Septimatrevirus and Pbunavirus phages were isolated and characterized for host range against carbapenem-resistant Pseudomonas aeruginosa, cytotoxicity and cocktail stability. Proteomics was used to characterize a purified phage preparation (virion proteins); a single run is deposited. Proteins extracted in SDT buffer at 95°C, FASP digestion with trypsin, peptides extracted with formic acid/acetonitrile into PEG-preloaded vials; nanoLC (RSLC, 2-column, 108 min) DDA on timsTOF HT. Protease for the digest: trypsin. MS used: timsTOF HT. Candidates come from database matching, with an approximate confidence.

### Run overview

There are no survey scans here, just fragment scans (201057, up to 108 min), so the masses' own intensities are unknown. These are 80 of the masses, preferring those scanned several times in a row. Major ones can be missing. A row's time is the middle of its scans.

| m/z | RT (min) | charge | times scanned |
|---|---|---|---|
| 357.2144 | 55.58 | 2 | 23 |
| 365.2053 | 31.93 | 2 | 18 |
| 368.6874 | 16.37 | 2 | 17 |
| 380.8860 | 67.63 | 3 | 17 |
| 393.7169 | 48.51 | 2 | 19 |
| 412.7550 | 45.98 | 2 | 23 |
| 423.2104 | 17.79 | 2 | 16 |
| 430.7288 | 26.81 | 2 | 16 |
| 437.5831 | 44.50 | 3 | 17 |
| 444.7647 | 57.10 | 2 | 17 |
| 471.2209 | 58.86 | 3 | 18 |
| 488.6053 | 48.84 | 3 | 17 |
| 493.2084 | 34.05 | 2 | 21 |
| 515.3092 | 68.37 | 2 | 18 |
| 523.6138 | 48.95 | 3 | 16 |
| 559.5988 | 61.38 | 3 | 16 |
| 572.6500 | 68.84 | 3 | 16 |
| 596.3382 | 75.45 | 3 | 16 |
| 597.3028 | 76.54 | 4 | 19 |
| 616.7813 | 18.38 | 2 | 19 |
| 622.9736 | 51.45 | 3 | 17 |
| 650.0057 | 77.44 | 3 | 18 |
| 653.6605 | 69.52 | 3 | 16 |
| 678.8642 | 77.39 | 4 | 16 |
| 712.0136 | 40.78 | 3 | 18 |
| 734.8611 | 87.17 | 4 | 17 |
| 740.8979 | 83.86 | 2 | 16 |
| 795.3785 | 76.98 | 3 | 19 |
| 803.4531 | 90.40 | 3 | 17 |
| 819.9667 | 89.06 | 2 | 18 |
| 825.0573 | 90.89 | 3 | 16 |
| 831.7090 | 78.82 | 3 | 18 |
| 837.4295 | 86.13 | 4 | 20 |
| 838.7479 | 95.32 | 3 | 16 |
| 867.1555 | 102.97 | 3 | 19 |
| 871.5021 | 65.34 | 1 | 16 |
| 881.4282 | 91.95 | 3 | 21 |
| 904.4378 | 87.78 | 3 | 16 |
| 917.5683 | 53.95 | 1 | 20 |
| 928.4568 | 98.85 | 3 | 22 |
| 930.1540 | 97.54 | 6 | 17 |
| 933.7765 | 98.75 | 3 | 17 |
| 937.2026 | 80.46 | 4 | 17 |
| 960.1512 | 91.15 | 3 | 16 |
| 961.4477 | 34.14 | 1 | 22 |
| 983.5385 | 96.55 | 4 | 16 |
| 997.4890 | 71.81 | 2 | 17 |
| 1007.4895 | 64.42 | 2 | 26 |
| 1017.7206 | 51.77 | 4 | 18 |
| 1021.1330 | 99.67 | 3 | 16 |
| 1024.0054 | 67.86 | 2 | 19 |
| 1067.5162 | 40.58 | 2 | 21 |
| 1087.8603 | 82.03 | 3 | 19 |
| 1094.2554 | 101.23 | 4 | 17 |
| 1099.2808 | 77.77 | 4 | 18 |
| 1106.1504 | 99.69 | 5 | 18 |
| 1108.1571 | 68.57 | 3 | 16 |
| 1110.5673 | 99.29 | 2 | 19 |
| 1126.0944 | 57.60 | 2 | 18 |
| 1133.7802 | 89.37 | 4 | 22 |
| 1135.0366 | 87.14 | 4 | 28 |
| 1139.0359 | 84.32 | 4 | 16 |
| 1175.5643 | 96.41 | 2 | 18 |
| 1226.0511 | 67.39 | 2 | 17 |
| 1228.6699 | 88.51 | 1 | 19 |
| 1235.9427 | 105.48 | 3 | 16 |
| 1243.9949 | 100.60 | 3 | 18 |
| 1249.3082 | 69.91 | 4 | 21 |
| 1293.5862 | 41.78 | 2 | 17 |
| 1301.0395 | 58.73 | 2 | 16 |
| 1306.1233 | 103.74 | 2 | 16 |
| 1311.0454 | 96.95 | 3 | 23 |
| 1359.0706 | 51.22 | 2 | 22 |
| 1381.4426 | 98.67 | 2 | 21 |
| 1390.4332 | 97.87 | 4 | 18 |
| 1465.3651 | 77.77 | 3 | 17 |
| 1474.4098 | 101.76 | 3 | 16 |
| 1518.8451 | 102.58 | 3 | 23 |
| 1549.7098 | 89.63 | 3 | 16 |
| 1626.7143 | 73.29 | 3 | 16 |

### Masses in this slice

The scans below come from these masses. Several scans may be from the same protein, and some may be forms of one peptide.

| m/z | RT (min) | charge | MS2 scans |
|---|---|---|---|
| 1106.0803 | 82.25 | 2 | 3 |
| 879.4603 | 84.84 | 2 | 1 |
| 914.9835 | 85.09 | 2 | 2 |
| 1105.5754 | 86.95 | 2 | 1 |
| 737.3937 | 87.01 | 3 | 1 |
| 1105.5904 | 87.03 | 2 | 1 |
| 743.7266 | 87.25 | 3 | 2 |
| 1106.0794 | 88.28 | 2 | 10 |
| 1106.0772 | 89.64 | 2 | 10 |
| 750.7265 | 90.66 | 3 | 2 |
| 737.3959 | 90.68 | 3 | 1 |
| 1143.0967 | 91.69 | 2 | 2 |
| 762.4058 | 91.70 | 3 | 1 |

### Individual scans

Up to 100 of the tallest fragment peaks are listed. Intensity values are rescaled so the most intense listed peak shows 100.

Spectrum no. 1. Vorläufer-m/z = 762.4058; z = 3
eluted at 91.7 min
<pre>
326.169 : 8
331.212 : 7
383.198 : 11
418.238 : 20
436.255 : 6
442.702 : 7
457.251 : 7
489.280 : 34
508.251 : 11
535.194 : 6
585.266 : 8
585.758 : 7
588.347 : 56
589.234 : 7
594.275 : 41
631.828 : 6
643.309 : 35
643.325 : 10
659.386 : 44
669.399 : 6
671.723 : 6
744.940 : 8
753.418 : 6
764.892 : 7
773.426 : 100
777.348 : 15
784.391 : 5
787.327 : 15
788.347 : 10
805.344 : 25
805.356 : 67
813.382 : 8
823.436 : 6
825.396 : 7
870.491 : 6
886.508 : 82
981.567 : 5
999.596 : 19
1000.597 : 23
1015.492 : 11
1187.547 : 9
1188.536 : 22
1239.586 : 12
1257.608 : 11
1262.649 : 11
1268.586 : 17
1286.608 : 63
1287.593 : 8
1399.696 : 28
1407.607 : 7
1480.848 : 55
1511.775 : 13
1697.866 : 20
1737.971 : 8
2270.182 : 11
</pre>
Assigned peaks:
- 331.212: y3 +VGR
- 418.238: y4 +S
- 489.280: y5 +A
- 588.347: y6 +V
- 659.386: y7 +A
- 773.426: y8 +N
- 886.508: y9 +I
- 999.596: y10 +L
- 1480.848: y15
- 805.356: b7
- 1015.492: b9 +PI
- 1187.547: b11 +DG
- 1286.608: b12 +V
- 1399.696: b13 +L
- 1697.866: b16 +INA
- 981.567: y10-H2O
- 787.327: b7-H2O
- 1268.586: b12-H2O
- 1000.597: y10 M+1
Peptide matches:
  (cam)-ITC(cam)TNGTPIDGVLINAVASVGR | toss-up, 50%
  something else | toss-up, 50%

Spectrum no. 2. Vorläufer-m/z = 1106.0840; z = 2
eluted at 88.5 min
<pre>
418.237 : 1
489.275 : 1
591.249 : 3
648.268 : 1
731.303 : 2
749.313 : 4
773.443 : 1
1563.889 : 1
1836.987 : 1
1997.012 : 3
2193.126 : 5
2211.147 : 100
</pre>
Assigned peaks:
- 418.237: y4
- 489.275: y5 +A
- 1836.987: y19
- 1997.012: y20 +C(cam)
- 731.303: b7
- 1563.889: y16-H2O
- 2211.147: prec
Peptide matches:
  ITC(cam)TN(-nh3)GTPIDGVLINAVASVGR | long shot, 35%
  something else | likely, 65%

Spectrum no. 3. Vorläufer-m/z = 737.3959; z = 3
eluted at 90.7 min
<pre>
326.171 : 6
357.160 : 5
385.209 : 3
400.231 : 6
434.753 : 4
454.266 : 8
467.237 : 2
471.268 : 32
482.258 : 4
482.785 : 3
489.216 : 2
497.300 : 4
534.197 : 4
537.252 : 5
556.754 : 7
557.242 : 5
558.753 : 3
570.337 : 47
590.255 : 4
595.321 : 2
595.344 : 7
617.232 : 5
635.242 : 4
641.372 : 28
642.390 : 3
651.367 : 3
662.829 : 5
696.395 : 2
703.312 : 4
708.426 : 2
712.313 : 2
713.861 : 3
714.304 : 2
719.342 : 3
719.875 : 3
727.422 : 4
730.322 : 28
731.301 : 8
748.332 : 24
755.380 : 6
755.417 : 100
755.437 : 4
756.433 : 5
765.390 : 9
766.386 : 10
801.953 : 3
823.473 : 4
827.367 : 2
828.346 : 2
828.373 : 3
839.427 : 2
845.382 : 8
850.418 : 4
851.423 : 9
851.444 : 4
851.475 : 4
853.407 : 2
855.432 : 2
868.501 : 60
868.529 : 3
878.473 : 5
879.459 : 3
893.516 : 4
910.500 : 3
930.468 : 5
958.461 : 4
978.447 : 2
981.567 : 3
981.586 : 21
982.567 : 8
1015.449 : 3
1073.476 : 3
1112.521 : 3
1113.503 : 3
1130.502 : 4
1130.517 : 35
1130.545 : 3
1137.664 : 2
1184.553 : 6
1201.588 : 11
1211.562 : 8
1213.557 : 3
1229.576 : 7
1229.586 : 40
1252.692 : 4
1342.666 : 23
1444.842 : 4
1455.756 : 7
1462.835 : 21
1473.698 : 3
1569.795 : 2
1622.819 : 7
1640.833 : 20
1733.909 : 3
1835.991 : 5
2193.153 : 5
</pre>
Assigned peaks:
- 400.231: y4
- 471.268: y5 +A
- 570.337: y6 +V
- 641.372: y7 +A
- 755.417: y8 +N
- 868.501: y9 +I
- 434.753: y9²⁺
- 981.586: y10 +L
- 1137.664: y12 +GV
- 1252.692: y13 +D
- 1462.835: y15 +PI
- 1835.991: y19
- 590.255: b5
- 748.332: b7 +GT
- 845.382: b8 +P
- 958.461: b9 +I
- 1130.517: b11 +DG
- 1229.586: b12 +V
- 1342.666: b13 +L
- 1455.756: b14 +I
- 1569.795: b15 +N
- 1640.833: b16 +A
- 851.475: y9-NH3
- 482.785: y10-NH3²⁺
- 1444.842: y15-H2O
- 801.953: y17-H2O²⁺
- 357.160: b3-H2O
- 730.322: b7-H2O
- 731.301: b7-NH3
- 827.367: b8-H2O
- 1211.562: b12-H2O
- 1622.819: b16-H2O
- 930.468: a9
- 1201.588: a12
- 326.171: PID internal
- 385.209: IDGV internal
- 482.258: PIDGV internal
- 595.344: PIDGVL internal
Peptide matches:
  ITC(cam)TNGTPIDGVLINAVAS(-h2o)VGR | very likely, 85%
  something else | long shot, 15%

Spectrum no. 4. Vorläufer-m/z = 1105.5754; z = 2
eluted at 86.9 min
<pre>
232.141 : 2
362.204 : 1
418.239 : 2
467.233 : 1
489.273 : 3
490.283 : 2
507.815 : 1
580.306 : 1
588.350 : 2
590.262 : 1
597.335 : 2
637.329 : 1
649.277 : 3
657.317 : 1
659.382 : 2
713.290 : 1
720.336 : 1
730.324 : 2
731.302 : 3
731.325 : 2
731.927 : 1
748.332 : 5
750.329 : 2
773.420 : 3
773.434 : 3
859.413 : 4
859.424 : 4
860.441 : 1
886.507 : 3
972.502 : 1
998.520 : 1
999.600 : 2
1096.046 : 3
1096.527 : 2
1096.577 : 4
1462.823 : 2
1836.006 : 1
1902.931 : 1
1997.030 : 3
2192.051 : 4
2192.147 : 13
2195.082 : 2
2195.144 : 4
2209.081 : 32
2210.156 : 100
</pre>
Same neutral mass as scan 3, at another charge, but 4 min earlier. A modification may sit on another residue here, which would move the fragments between the two sites. The peaks in common include scan 3's b5, b7, y15 and y19.
Assigned peaks:
- 232.141: y2 +GR
- 418.239: y4 +SV
- 489.273: y5 +A
- 588.350: y6 +V
- 659.382: y7 +A
- 773.420: y8 +N
- 886.507: y9 +I
- 999.600: y10 +L
- 1462.823: y15
- 731.927: y15²⁺
- 1836.006: y19
- 998.520: y20²⁺ +C(cam)
- 590.262: b5
- 748.332: b7 +GT
- 773.434: y16-H2O²⁺
- 730.324: b7-H2O
- 731.302: b7-NH3
- 720.336: a7
- 1096.577: prec-H2O²⁺
- 2210.156: prec
Peptide matches:
  ITC(cam)TNGTPID(-h2o)GVLINAVASVGR | very likely, 85%
  something else | long shot, 15%

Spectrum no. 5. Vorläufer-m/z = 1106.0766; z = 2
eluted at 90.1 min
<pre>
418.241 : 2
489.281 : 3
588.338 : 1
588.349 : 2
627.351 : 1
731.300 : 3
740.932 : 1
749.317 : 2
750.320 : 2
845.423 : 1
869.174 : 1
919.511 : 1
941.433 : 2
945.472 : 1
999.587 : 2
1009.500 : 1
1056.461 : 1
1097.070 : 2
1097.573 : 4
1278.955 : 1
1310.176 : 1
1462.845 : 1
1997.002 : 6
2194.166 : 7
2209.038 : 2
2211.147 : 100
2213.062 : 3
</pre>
Assigned peaks:
- 418.241: y4
- 489.281: y5 +A
- 588.349: y6 +V
- 999.587: y10
- 740.932: y15²⁺
- 1997.002: y20
- 731.300: b7
- 941.433: b9 +PI
- 1056.461: b10 +D
- 627.351: y13-NH3²⁺
- 1462.845: y15-H2O
- 1097.070: prec-H2O²⁺
- 1097.573: prec-NH3²⁺
- 2211.147: prec
Peptide matches:
  ITC(cam)TN(-nh3)GTPIDGVLINAVASVGR | long shot, 35%
  something else | likely, 65%

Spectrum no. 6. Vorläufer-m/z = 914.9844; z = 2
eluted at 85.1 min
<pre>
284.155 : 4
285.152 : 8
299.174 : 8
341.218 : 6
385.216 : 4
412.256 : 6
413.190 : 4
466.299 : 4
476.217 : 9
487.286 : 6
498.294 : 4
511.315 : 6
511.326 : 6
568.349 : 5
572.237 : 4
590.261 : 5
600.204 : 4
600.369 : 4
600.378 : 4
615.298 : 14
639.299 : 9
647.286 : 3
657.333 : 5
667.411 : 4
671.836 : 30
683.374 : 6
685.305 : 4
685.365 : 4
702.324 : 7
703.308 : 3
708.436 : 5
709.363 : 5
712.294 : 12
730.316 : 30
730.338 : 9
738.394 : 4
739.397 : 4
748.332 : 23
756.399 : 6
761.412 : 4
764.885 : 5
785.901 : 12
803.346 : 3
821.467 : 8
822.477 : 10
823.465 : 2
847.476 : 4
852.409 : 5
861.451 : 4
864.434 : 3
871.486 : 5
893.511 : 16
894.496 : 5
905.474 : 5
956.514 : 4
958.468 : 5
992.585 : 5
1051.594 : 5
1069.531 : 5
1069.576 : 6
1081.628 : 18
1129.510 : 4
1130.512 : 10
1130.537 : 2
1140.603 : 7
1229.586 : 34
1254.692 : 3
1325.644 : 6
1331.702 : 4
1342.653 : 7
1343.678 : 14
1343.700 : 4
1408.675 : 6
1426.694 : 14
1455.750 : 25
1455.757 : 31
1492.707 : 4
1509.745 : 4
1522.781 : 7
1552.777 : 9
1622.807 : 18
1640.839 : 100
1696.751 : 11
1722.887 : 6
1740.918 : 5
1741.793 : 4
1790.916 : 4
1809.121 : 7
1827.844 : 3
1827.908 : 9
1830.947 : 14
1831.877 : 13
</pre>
Compared with scan 4, the neutral mass is about 381.18 Da lighter. The peaks in common include scan 4's b5 and b7. Shifted by that mass: that scan's y15 to 1081.628 (y11 here).
Assigned peaks:
- 487.286: y5
- 600.369: y6 +L
- 871.486: y9 +DGV
- 1081.628: y11 +PI
- 476.217: b4
- 590.261: b5 +N
- 647.286: b6 +G
- 748.332: b7 +T
- 958.468: b9 +PI
- 1130.512: b11 +DG
- 1229.586: b12 +V
- 1342.653: b13 +L
- 1455.750: b14 +I
- 1640.839: b16 +NA
- 730.316: b7-H2O
- 1325.644: b13-NH3
- 1552.777: b15-NH3
- 1622.807: b16-H2O
- 1722.887: b17-NH3
- 341.218: LIN internal
- 412.256: LINA internal
Peptide matches:
  ITC(cam)TNGTPIDGVLINAVA | near certain, 99%

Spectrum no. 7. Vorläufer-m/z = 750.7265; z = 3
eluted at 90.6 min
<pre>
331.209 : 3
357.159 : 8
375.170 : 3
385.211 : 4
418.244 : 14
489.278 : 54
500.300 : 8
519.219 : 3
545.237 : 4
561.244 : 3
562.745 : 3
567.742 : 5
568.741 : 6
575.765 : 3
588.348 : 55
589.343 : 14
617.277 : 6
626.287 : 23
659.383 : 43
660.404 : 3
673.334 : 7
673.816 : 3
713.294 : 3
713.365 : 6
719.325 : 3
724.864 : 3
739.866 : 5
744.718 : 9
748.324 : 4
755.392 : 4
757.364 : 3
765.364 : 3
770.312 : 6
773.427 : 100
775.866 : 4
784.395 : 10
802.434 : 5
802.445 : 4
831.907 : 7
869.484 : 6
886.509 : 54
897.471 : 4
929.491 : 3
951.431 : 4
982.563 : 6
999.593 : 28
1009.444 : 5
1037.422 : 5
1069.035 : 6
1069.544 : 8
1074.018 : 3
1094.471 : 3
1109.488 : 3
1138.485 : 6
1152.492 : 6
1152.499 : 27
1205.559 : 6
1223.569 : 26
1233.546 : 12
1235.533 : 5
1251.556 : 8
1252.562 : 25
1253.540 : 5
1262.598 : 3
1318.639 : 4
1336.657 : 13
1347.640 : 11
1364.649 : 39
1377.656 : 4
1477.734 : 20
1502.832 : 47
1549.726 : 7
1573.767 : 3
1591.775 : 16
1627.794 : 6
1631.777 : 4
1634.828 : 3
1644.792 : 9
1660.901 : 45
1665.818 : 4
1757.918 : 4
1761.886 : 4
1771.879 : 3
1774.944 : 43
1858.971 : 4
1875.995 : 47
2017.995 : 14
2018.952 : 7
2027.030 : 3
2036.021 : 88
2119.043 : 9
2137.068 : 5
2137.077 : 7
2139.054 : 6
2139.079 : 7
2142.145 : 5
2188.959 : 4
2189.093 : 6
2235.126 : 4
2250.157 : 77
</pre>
Relative to scan 3, the neutral mass is about 39.99 Da heavier. Recurring here: scan 3's b7. Moved by the same mass: that scan's y15 to 1502.832, y19 to 1875.995.
Assigned peaks:
- 331.209: y3 +VGR
- 418.244: y4 +S
- 489.278: y5 +A
- 588.348: y6 +V
- 659.383: y7 +A
- 773.427: y8 +N
- 886.509: y9 +I
- 999.593: y10 +L
- 500.300: y10²⁺
- 1502.832: y15
- 802.445: y16²⁺ +T
- 1660.901: y17 +G
- 1774.944: y18 +N
- 1875.995: y19 +T
- 2036.021: y20 +C(cam)
- 2137.068: y21 +T
- 1069.035: y21²⁺
- 375.170: b3 +ITC(cam)
- 748.324: b7
- 1152.499: b11
- 1251.556: b12 +V
- 1364.649: b13 +L
- 1477.734: b14 +I
- 1591.775: b15 +N
- 1761.886: b17 +AV
- 869.484: y9-NH3
- 982.563: y10-NH3
- 1757.918: y18-NH3
- 1858.971: y19-NH3
- 929.491: y19-H2O²⁺
- 2017.995: y20-H2O
- 2119.043: y21-H2O
- 357.159: b3-H2O
- 1233.546: b12-H2O
- 1573.767: b15-H2O
- 1644.792: b16-H2O
- 1223.569: a12
- 1336.657: a13
- 744.718: prec-H2O³⁺
- 2250.157: prec
- 1069.544: y21²⁺ M+1
Peptide matches:
  ITC(cam)TNGTPIDGVLINAVASVGR, carrying a sodium ion in place of a proton (+21.982 Da) at an undetermined site | very likely, 90%

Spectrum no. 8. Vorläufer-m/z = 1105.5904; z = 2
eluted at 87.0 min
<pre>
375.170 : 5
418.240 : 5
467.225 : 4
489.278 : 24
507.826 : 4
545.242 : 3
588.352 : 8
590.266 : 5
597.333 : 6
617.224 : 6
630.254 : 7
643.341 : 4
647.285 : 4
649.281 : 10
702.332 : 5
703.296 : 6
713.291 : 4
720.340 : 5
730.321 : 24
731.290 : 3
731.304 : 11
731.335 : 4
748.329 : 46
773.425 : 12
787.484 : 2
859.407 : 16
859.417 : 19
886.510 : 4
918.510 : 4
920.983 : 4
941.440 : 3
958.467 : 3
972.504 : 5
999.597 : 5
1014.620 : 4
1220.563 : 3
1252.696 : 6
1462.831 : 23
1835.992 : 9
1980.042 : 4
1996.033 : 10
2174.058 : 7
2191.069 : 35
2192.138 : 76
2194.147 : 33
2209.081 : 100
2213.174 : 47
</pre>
The same neutral mass as scan 3, in a different charge state, but 4 min earlier. A modification may sit on another residue here, which would move the fragments between the two sites. Shared peaks include scan 3's b5, b7, b9, y13, y15 and y19.
Assigned peaks:
- 418.240: y4
- 489.278: y5 +A
- 588.352: y6 +V
- 773.425: y8 +NA
- 886.510: y9 +I
- 999.597: y10 +L
- 1252.696: y13 +D(-h2o)GV
- 1462.831: y15 +PI
- 1835.992: y19
- 918.510: y19²⁺
- 1996.033: y20 +C(cam)
- 375.170: b3 +ITC(cam)
- 590.266: b5 +TN
- 647.285: b6 +G
- 748.329: b7 +T
- 958.467: b9 +PI
- 630.254: b6-NH3
- 730.321: b7-H2O
- 731.304: b7-NH3
- 941.440: b9-NH3
- 720.340: a7
Peptide matches:
  ITC(cam)TNGTPID(-h2o)GVLINAVASVGR | very likely, 85%
  something else | long shot, 15%

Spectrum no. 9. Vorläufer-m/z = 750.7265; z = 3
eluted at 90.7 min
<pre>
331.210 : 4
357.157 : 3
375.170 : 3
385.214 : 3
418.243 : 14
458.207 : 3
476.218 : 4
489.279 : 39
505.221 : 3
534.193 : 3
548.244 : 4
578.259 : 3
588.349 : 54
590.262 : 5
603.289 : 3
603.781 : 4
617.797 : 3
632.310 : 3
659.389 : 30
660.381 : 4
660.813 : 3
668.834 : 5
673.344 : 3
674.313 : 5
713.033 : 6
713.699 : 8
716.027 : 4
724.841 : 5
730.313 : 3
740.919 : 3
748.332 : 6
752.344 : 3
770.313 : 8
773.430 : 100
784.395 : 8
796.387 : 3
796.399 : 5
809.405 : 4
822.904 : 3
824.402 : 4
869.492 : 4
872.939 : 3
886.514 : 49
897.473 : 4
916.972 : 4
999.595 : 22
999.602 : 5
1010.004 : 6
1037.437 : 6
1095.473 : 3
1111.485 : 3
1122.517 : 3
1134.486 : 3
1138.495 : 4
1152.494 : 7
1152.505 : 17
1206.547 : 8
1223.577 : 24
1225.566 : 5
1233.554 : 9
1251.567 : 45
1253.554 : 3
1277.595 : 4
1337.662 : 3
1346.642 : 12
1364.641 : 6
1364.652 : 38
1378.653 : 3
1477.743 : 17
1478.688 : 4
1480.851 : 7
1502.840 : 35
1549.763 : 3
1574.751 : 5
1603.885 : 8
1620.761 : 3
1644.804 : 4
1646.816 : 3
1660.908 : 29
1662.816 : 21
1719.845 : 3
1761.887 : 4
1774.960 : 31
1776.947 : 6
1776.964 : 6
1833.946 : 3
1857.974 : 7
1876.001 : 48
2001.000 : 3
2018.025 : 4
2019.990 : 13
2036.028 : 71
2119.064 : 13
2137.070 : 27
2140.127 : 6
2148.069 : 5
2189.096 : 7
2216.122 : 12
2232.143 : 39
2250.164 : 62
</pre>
The same precursor as scan 7 and at about the same time. The peaks in common include scan 7's y9, y10, y15, y17, y18, y19, y20 and y21.
Assigned peaks:
- 331.210: y3 +VGR
- 418.243: y4 +S
- 489.279: y5 +A
- 588.349: y6 +V
- 659.389: y7 +A
- 773.430: y8 +N
- 886.514: y9 +I
- 999.595: y10 +L
- 1502.840: y15
- 1603.885: y16 +T
- 1660.908: y17 +G
- 1774.960: y18 +N
- 1876.001: y19 +T
- 2036.028: y20 +C(cam)
- 2137.070: y21 +T
- 713.033: y21³⁺
- 375.170: b3 +ITC(cam)
- 476.218: b4 +T
- 590.262: b5 +N
- 748.332: b7 +GT
- 1095.473: b10 +PID(na)
- 1152.494: b11 +G
- 1251.567: b12 +V
- 1364.652: b13 +L
- 1477.743: b14 +I
- 1662.816: b16 +NA
- 1761.887: b17 +V
- 869.492: y9-NH3
- 1857.974: y19-H2O
- 2018.025: y20-H2O
- 1010.004: y20-NH3²⁺
- 2119.064: y21-H2O
- 357.157: b3-H2O
- 458.207: b4-H2O
- 730.313: b7-H2O
- 1134.486: b11-H2O
- 1233.554: b12-H2O
- 1346.642: b13-H2O
- 1574.751: b15-NH3
- 1644.804: b16-H2O
- 2001.000: b20-H2O
- 1223.577: a12
- 2250.164: prec
Peptide matches:
  ITC(cam)TNGTPIDGVLINAVASVGR with a sodium ion in place of a proton (+21.982 Da); the site is not settled | very likely, 90%

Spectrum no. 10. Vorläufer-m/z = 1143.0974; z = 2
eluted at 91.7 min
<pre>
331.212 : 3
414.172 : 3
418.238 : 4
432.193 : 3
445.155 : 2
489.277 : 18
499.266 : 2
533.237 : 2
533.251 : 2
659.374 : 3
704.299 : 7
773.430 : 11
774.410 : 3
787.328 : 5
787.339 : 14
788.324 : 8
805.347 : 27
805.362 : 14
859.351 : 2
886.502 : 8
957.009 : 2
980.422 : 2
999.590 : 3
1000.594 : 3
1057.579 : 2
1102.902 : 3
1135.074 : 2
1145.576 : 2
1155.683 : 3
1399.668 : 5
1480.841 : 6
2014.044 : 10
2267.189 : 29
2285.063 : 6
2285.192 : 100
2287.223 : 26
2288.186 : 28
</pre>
Against scan 7, this peptide measures about 35.02 Da heavier. Recurring here: scan 7's y3, y4, y5, y7, y8, y9 and y10. Moved by the same mass: scan 7's b13 to 1399.668.
Assigned peaks:
- 331.212: y3 +VGR
- 418.238: y4 +S
- 489.277: y5 +A
- 659.374: y7 +AV
- 773.430: y8 +N
- 886.502: y9 +I
- 999.590: y10 +L
- 1155.683: y12 +GV
- 1480.841: y15 +PID
- 2014.044: y20
- 432.193: b3 +(cam)-ITC(cam)
- 533.237: b4 +T
- 704.299: b6 +NG
- 805.347: b7 +T
- 1399.668: b13
- 787.339: b7-H2O
- 788.324: b7-NH3
- 2285.192: prec
- 1000.594: y10 M+1
Peptide matches:
  (cam)-ITC(cam)TNGTPIDGVLINAVASVGR | likely, 75%
  something else | long shot, 25%

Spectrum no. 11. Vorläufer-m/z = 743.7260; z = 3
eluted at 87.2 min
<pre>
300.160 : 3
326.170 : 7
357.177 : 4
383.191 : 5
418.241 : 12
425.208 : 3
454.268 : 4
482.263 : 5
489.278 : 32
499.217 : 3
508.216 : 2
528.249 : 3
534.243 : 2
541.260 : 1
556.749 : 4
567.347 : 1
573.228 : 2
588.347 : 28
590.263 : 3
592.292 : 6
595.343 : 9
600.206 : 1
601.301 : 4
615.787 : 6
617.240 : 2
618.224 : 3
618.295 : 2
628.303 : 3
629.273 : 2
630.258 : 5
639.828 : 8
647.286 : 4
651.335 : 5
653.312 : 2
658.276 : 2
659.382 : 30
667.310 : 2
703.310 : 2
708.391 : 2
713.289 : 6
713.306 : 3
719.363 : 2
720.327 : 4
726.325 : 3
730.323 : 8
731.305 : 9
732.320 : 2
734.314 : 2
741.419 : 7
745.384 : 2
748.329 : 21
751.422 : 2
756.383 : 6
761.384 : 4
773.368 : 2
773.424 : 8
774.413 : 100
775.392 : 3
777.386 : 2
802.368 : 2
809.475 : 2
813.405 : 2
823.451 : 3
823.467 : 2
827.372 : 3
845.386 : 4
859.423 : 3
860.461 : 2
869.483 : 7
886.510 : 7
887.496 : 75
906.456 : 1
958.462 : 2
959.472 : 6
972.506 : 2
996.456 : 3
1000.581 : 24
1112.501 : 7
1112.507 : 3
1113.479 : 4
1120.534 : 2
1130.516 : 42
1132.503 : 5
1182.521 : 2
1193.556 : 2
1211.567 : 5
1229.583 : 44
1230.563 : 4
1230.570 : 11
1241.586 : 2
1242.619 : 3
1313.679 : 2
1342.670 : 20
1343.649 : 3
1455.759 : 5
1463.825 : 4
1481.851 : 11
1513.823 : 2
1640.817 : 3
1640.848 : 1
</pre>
Against scan 8, the neutral mass is about 18.99 Da heavier. Shared peaks include scan 8's b5, b6, b7, b9, y4, y5 and y6. Shifted by that mass: scan 8's y15 to 1481.851.
Assigned peaks:
- 418.241: y4
- 489.278: y5 +A
- 588.347: y6 +V
- 659.382: y7 +A
- 774.413: y8 +N(deam)
- 887.496: y9 +I
- 1000.581: y10 +L
- 1481.851: y15
- 741.419: y15²⁺
- 590.263: b5
- 647.286: b6 +G
- 748.329: b7 +T
- 845.386: b8 +P
- 958.462: b9 +I
- 1130.516: b11 +DG
- 1229.583: b12 +V
- 1342.670: b13 +L
- 1455.759: b14 +I
- 869.483: y9-H2O
- 1463.825: y15-H2O
- 573.228: b5-NH3
- 629.273: b6-H2O
- 630.258: b6-NH3
- 730.323: b7-H2O
- 731.305: b7-NH3
- 827.372: b8-H2O
- 1112.507: b11-H2O
- 1113.479: b11-NH3
- 1211.567: b12-H2O
- 326.170: PID internal
- 357.177: N(deam)AVA internal
- 383.191: PIDG internal
- 482.263: PIDGV internal
- 595.343: PIDGVL internal
Peptide matches:
  ITC(cam)TNGTPIDGVLIN(deam)AVASVGR | near certain, 99%

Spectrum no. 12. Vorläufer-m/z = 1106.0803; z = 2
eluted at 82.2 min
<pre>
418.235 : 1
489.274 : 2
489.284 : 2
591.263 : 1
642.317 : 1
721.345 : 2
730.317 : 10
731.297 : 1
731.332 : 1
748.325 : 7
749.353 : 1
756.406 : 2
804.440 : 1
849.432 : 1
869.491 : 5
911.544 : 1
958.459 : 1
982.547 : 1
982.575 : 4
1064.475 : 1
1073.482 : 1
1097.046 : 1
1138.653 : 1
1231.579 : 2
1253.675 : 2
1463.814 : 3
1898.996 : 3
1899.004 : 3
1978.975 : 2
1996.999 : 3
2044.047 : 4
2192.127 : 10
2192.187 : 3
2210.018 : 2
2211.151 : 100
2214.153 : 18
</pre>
Assigned peaks:
- 418.235: y4
- 489.274: y5 +A
- 756.406: y8 +N(-nh3)AV
- 869.491: y9 +I
- 982.575: y10 +L
- 1138.653: y12 +GV
- 1253.675: y13 +D
- 1463.814: y15 +PI
- 1996.999: y20
- 748.325: b7
- 958.459: b9 +PI
- 1073.482: b10 +D
- 1978.975: y20-H2O
- 730.317: b7-H2O
- 731.297: b7-NH3
Peptide matches:
  ITC(cam)TNGTPIDGVLIN(-nh3)AVASVGR | toss-up, 40%
  something else | toss-up, 60%

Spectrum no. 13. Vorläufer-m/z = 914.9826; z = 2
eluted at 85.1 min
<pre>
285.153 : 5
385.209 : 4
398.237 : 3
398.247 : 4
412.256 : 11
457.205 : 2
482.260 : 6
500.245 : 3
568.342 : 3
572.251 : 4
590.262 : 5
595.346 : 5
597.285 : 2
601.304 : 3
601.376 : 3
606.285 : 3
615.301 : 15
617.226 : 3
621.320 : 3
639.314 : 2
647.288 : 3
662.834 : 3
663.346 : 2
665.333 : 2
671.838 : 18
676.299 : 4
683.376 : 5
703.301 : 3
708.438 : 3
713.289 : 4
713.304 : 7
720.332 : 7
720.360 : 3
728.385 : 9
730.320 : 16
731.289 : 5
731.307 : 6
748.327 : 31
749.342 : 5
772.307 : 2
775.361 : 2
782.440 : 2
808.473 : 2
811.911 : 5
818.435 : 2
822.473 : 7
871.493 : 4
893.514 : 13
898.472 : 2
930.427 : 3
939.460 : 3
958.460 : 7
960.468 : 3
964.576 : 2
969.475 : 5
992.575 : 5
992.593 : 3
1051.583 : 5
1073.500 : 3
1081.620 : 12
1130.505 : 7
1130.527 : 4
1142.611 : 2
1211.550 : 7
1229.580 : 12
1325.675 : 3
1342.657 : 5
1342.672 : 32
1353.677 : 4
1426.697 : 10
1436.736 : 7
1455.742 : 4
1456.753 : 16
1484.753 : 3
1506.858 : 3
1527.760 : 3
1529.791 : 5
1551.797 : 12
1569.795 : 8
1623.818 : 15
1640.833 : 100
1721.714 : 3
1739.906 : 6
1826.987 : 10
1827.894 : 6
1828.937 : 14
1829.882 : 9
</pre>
The same precursor as scan 6 and at about the same time. Shared peaks include that scan's b9, b11, b12, b13, b14, b16, y9 and y11.
Assigned peaks:
- 871.493: y9
- 1081.620: y11 +PI
- 590.262: b5
- 647.288: b6 +G
- 748.327: b7 +T
- 958.460: b9 +PI
- 1073.500: b10 +D
- 1130.505: b11 +G
- 1229.580: b12 +V
- 1342.672: b13 +L
- 1455.742: b14 +I
- 1569.795: b15 +N
- 1640.833: b16 +A
- 1739.906: b17 +V
- 572.251: b5-H2O
- 730.320: b7-H2O
- 731.307: b7-NH3
- 1211.550: b12-H2O
- 1551.797: b15-H2O
- 1623.818: b16-NH3
- 720.332: a7
- 1828.937: prec
- 385.209: IDGV internal
- 398.237: INAV internal
- 412.256: LINA internal
- 482.260: PIDGV internal
- 595.346: PIDGVL internal
Peptide matches:
  ITC(cam)TNGTPIDGVLINAVA | near certain, 99%

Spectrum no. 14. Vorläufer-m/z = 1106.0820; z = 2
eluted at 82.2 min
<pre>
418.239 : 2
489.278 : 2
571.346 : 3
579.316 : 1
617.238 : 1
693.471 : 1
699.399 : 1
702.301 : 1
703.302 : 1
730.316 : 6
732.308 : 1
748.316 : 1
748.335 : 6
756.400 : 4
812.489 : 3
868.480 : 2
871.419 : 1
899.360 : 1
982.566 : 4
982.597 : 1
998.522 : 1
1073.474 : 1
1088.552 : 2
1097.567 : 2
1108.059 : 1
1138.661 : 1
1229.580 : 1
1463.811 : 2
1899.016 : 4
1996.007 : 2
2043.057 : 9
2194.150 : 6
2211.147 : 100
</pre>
Assigned peaks:
- 418.239: y4
- 489.278: y5 +A
- 756.400: y8 +N(-nh3)AV
- 982.566: y10 +LI
- 1138.661: y12 +GV
- 1463.811: y15 +PID
- 868.480: y18²⁺ +NGT
- 748.335: b7
- 1073.474: b10 +PID
- 1229.580: b12 +GV
- 730.316: b7-H2O
- 1097.567: prec-NH3²⁺
- 2211.147: prec
Peptide matches:
  ITC(cam)TNGTPIDGVLIN(-nh3)AVASVGR | long shot, 35%
  something else | likely, 65%

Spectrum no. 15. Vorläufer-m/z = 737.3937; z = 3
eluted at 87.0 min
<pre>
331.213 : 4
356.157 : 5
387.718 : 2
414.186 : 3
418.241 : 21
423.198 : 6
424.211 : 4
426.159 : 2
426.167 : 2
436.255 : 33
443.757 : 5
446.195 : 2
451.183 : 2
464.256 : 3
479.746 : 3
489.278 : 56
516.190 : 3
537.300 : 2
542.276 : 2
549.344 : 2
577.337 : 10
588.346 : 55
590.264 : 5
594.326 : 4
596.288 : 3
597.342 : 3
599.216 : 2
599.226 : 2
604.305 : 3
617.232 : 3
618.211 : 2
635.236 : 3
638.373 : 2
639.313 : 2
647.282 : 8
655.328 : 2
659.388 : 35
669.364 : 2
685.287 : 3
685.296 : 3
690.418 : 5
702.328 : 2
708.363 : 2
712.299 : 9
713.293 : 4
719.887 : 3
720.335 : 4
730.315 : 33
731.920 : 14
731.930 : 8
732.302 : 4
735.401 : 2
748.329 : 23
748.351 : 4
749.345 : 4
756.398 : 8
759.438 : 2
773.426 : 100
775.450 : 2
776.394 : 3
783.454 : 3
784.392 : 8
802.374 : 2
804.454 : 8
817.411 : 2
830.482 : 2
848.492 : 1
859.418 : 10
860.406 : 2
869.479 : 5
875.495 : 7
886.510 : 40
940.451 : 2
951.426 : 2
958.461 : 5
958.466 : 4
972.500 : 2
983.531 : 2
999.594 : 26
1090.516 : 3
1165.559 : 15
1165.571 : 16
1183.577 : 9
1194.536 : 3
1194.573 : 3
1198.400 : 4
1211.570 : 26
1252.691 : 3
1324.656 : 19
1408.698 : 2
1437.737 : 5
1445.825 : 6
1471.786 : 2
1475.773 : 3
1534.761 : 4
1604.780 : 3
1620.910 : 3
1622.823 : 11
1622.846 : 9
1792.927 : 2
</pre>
Same precursor as scan 3, but 4 min earlier. A modification may sit on another residue here, which would move the fragments between the two sites. Shared peaks include scan 3's b5, b7, b9 and y13.
Assigned peaks:
- 331.213: y3 +VGR
- 418.241: y4 +S
- 489.278: y5 +A
- 588.346: y6 +V
- 659.388: y7 +A
- 773.426: y8 +N
- 886.510: y9 +I
- 443.757: y9²⁺
- 999.594: y10 +L
- 1252.691: y13 +D(-h2o)GV
- 731.920: y15²⁺ +PI
- 1620.910: y17 +GT
- 590.264: b5
- 647.282: b6 +G
- 748.329: b7 +T
- 958.466: b9 +PI
- 1211.570: b12 +D(-h2o)GV
- 1324.656: b13 +L
- 1437.737: b14 +I
- 1622.823: b16 +NA
- 1792.927: b18 +VA
- 756.398: y8-NH3
- 869.479: y9-NH3
- 730.315: b7-H2O
- 940.451: b9-H2O
- 1194.536: b12-NH3
- 1534.761: b15-NH3
- 720.335: a7
- 1183.577: a12
- 577.337: PID(-h2o)GVL internal
Peptide matches:
  ITC(cam)TNGTPID(-h2o)GVLINAVASVGR | very likely, 85%
  something else | long shot, 15%

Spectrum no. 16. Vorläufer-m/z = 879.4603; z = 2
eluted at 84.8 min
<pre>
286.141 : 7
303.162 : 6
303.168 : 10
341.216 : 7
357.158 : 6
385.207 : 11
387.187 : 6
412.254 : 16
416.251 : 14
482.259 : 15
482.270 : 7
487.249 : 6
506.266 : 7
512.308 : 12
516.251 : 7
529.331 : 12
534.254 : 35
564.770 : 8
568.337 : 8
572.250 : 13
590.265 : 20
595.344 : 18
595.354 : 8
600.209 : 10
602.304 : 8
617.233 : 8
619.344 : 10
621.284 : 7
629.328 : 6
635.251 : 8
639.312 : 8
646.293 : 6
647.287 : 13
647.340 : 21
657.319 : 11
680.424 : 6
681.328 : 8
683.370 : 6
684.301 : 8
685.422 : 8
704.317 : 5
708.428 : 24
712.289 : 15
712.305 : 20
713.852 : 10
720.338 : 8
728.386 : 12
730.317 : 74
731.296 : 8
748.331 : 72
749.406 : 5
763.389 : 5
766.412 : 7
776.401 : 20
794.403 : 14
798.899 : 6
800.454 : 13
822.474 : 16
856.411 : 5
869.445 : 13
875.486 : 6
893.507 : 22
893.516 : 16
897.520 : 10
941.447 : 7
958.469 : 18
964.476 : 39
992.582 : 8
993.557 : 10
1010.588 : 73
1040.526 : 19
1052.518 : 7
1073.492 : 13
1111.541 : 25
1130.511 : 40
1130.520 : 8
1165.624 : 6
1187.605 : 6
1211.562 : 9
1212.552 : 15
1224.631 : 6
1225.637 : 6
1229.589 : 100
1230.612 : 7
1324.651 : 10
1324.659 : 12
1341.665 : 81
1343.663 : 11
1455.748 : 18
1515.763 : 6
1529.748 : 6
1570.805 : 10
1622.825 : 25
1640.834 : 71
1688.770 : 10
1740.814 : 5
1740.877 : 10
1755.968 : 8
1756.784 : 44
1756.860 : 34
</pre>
Against scan 13, the neutral mass is about 71.04 Da lighter. Recurring here: that scan's b6, b7, b9, b10, b11, b12, b14 and b16. Moved by the same mass: that scan's y9 to 800.454 (y8 here), y11 to 1010.588 (y10 here).
Assigned peaks:
- 303.168: y3 +NAV
- 416.251: y4 +I
- 529.331: y5 +L
- 685.422: y7 +GV
- 800.454: y8 +D
- 1010.588: y10 +PI
- 590.265: b5
- 647.287: b6 +G
- 748.331: b7 +T
- 958.469: b9 +PI
- 1073.492: b10 +D
- 1130.511: b11 +G
- 1229.589: b12 +V
- 1455.748: b14 +LI
- 1640.834: b16 +NA
- 286.141: y3-NH3
- 512.308: y5-NH3
- 992.582: y10-H2O
- 993.557: y10-NH3
- 357.158: b3-H2O
- 572.250: b5-H2O
- 730.317: b7-H2O
- 731.296: b7-NH3
- 941.447: b9-NH3
- 1211.562: b12-H2O
- 1212.552: b12-NH3
- 1324.659: b13-H2O
- 1622.825: b16-H2O
- 720.338: a7
- 341.216: LIN internal
- 385.207: IDGV internal
- 412.254: LINA internal
- 482.259: PIDGV internal
- 595.344: PIDGVL internal
Peptide matches:
  ITC(cam)TNGTPIDGVLINAV | near certain, 99%

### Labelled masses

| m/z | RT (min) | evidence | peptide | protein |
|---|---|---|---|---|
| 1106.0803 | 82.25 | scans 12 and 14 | ITC(cam)TNGTPIDGVLIN(-nh3)AVASVGR (only a guess) | Tail fiber protein (A0A6M4B9N9), if the peptide is right |
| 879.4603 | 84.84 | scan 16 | ITC(cam)TNGTPIDGVLINAV | Tail fiber protein (A0A6M4B9N9) |
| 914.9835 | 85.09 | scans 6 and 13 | ITC(cam)TNGTPIDGVLINAVA | Tail fiber protein (A0A6M4B9N9) |
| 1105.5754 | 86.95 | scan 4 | ITC(cam)TNGTPID(-h2o)GVLINAVASVGR | Tail fiber protein (A0A6M4B9N9) |
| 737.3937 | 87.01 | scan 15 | ITC(cam)TNGTPID(-h2o)GVLINAVASVGR | Tail fiber protein (A0A6M4B9N9) |
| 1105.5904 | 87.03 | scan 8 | ITC(cam)TNGTPID(-h2o)GVLINAVASVGR | Tail fiber protein (A0A6M4B9N9) |
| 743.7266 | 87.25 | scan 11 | ITC(cam)TNGTPIDGVLIN(deam)AVASVGR | Tail fiber protein (A0A6M4B9N9) |
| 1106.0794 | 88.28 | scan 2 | ITC(cam)TN(-nh3)GTPIDGVLINAVASVGR (only a guess) | Tail fiber protein (A0A6M4B9N9), if the peptide is right |
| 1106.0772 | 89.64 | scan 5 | ITC(cam)TN(-nh3)GTPIDGVLINAVASVGR (only a guess) | Tail fiber protein (A0A6M4B9N9), if the peptide is right |
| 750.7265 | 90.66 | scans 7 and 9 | ITC(cam)TNGTPIDGVLINAVASVGR, carrying a sodium ion in place of a proton (+21.982 Da) at an undetermined site | Tail fiber protein (A0A6M4B9N9) |
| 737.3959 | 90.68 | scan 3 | ITC(cam)TNGTPIDGVLINAVAS(-h2o)VGR | Tail fiber protein (A0A6M4B9N9) |
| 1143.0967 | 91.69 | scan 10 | (cam)-ITC(cam)TNGTPIDGVLINAVASVGR (uncertain) | Tail fiber protein (A0A6M4B9N9), if the peptide is right |
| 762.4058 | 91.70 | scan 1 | (cam)-ITC(cam)TNGTPIDGVLINAVASVGR (only a guess) | Tail fiber protein (A0A6M4B9N9), if the peptide is right |

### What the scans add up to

- Scans 3, 4, 6, 7, 8, 9, 11, 13, 15 and 16: 3 peptides of Tail fiber protein (A0A6M4B9N9, Pseudomonas phage Epa15). These scans cover residues 110-131 of its 150 residues. Scans 1, 2, 5, 10, 12 and 14 may belong here too.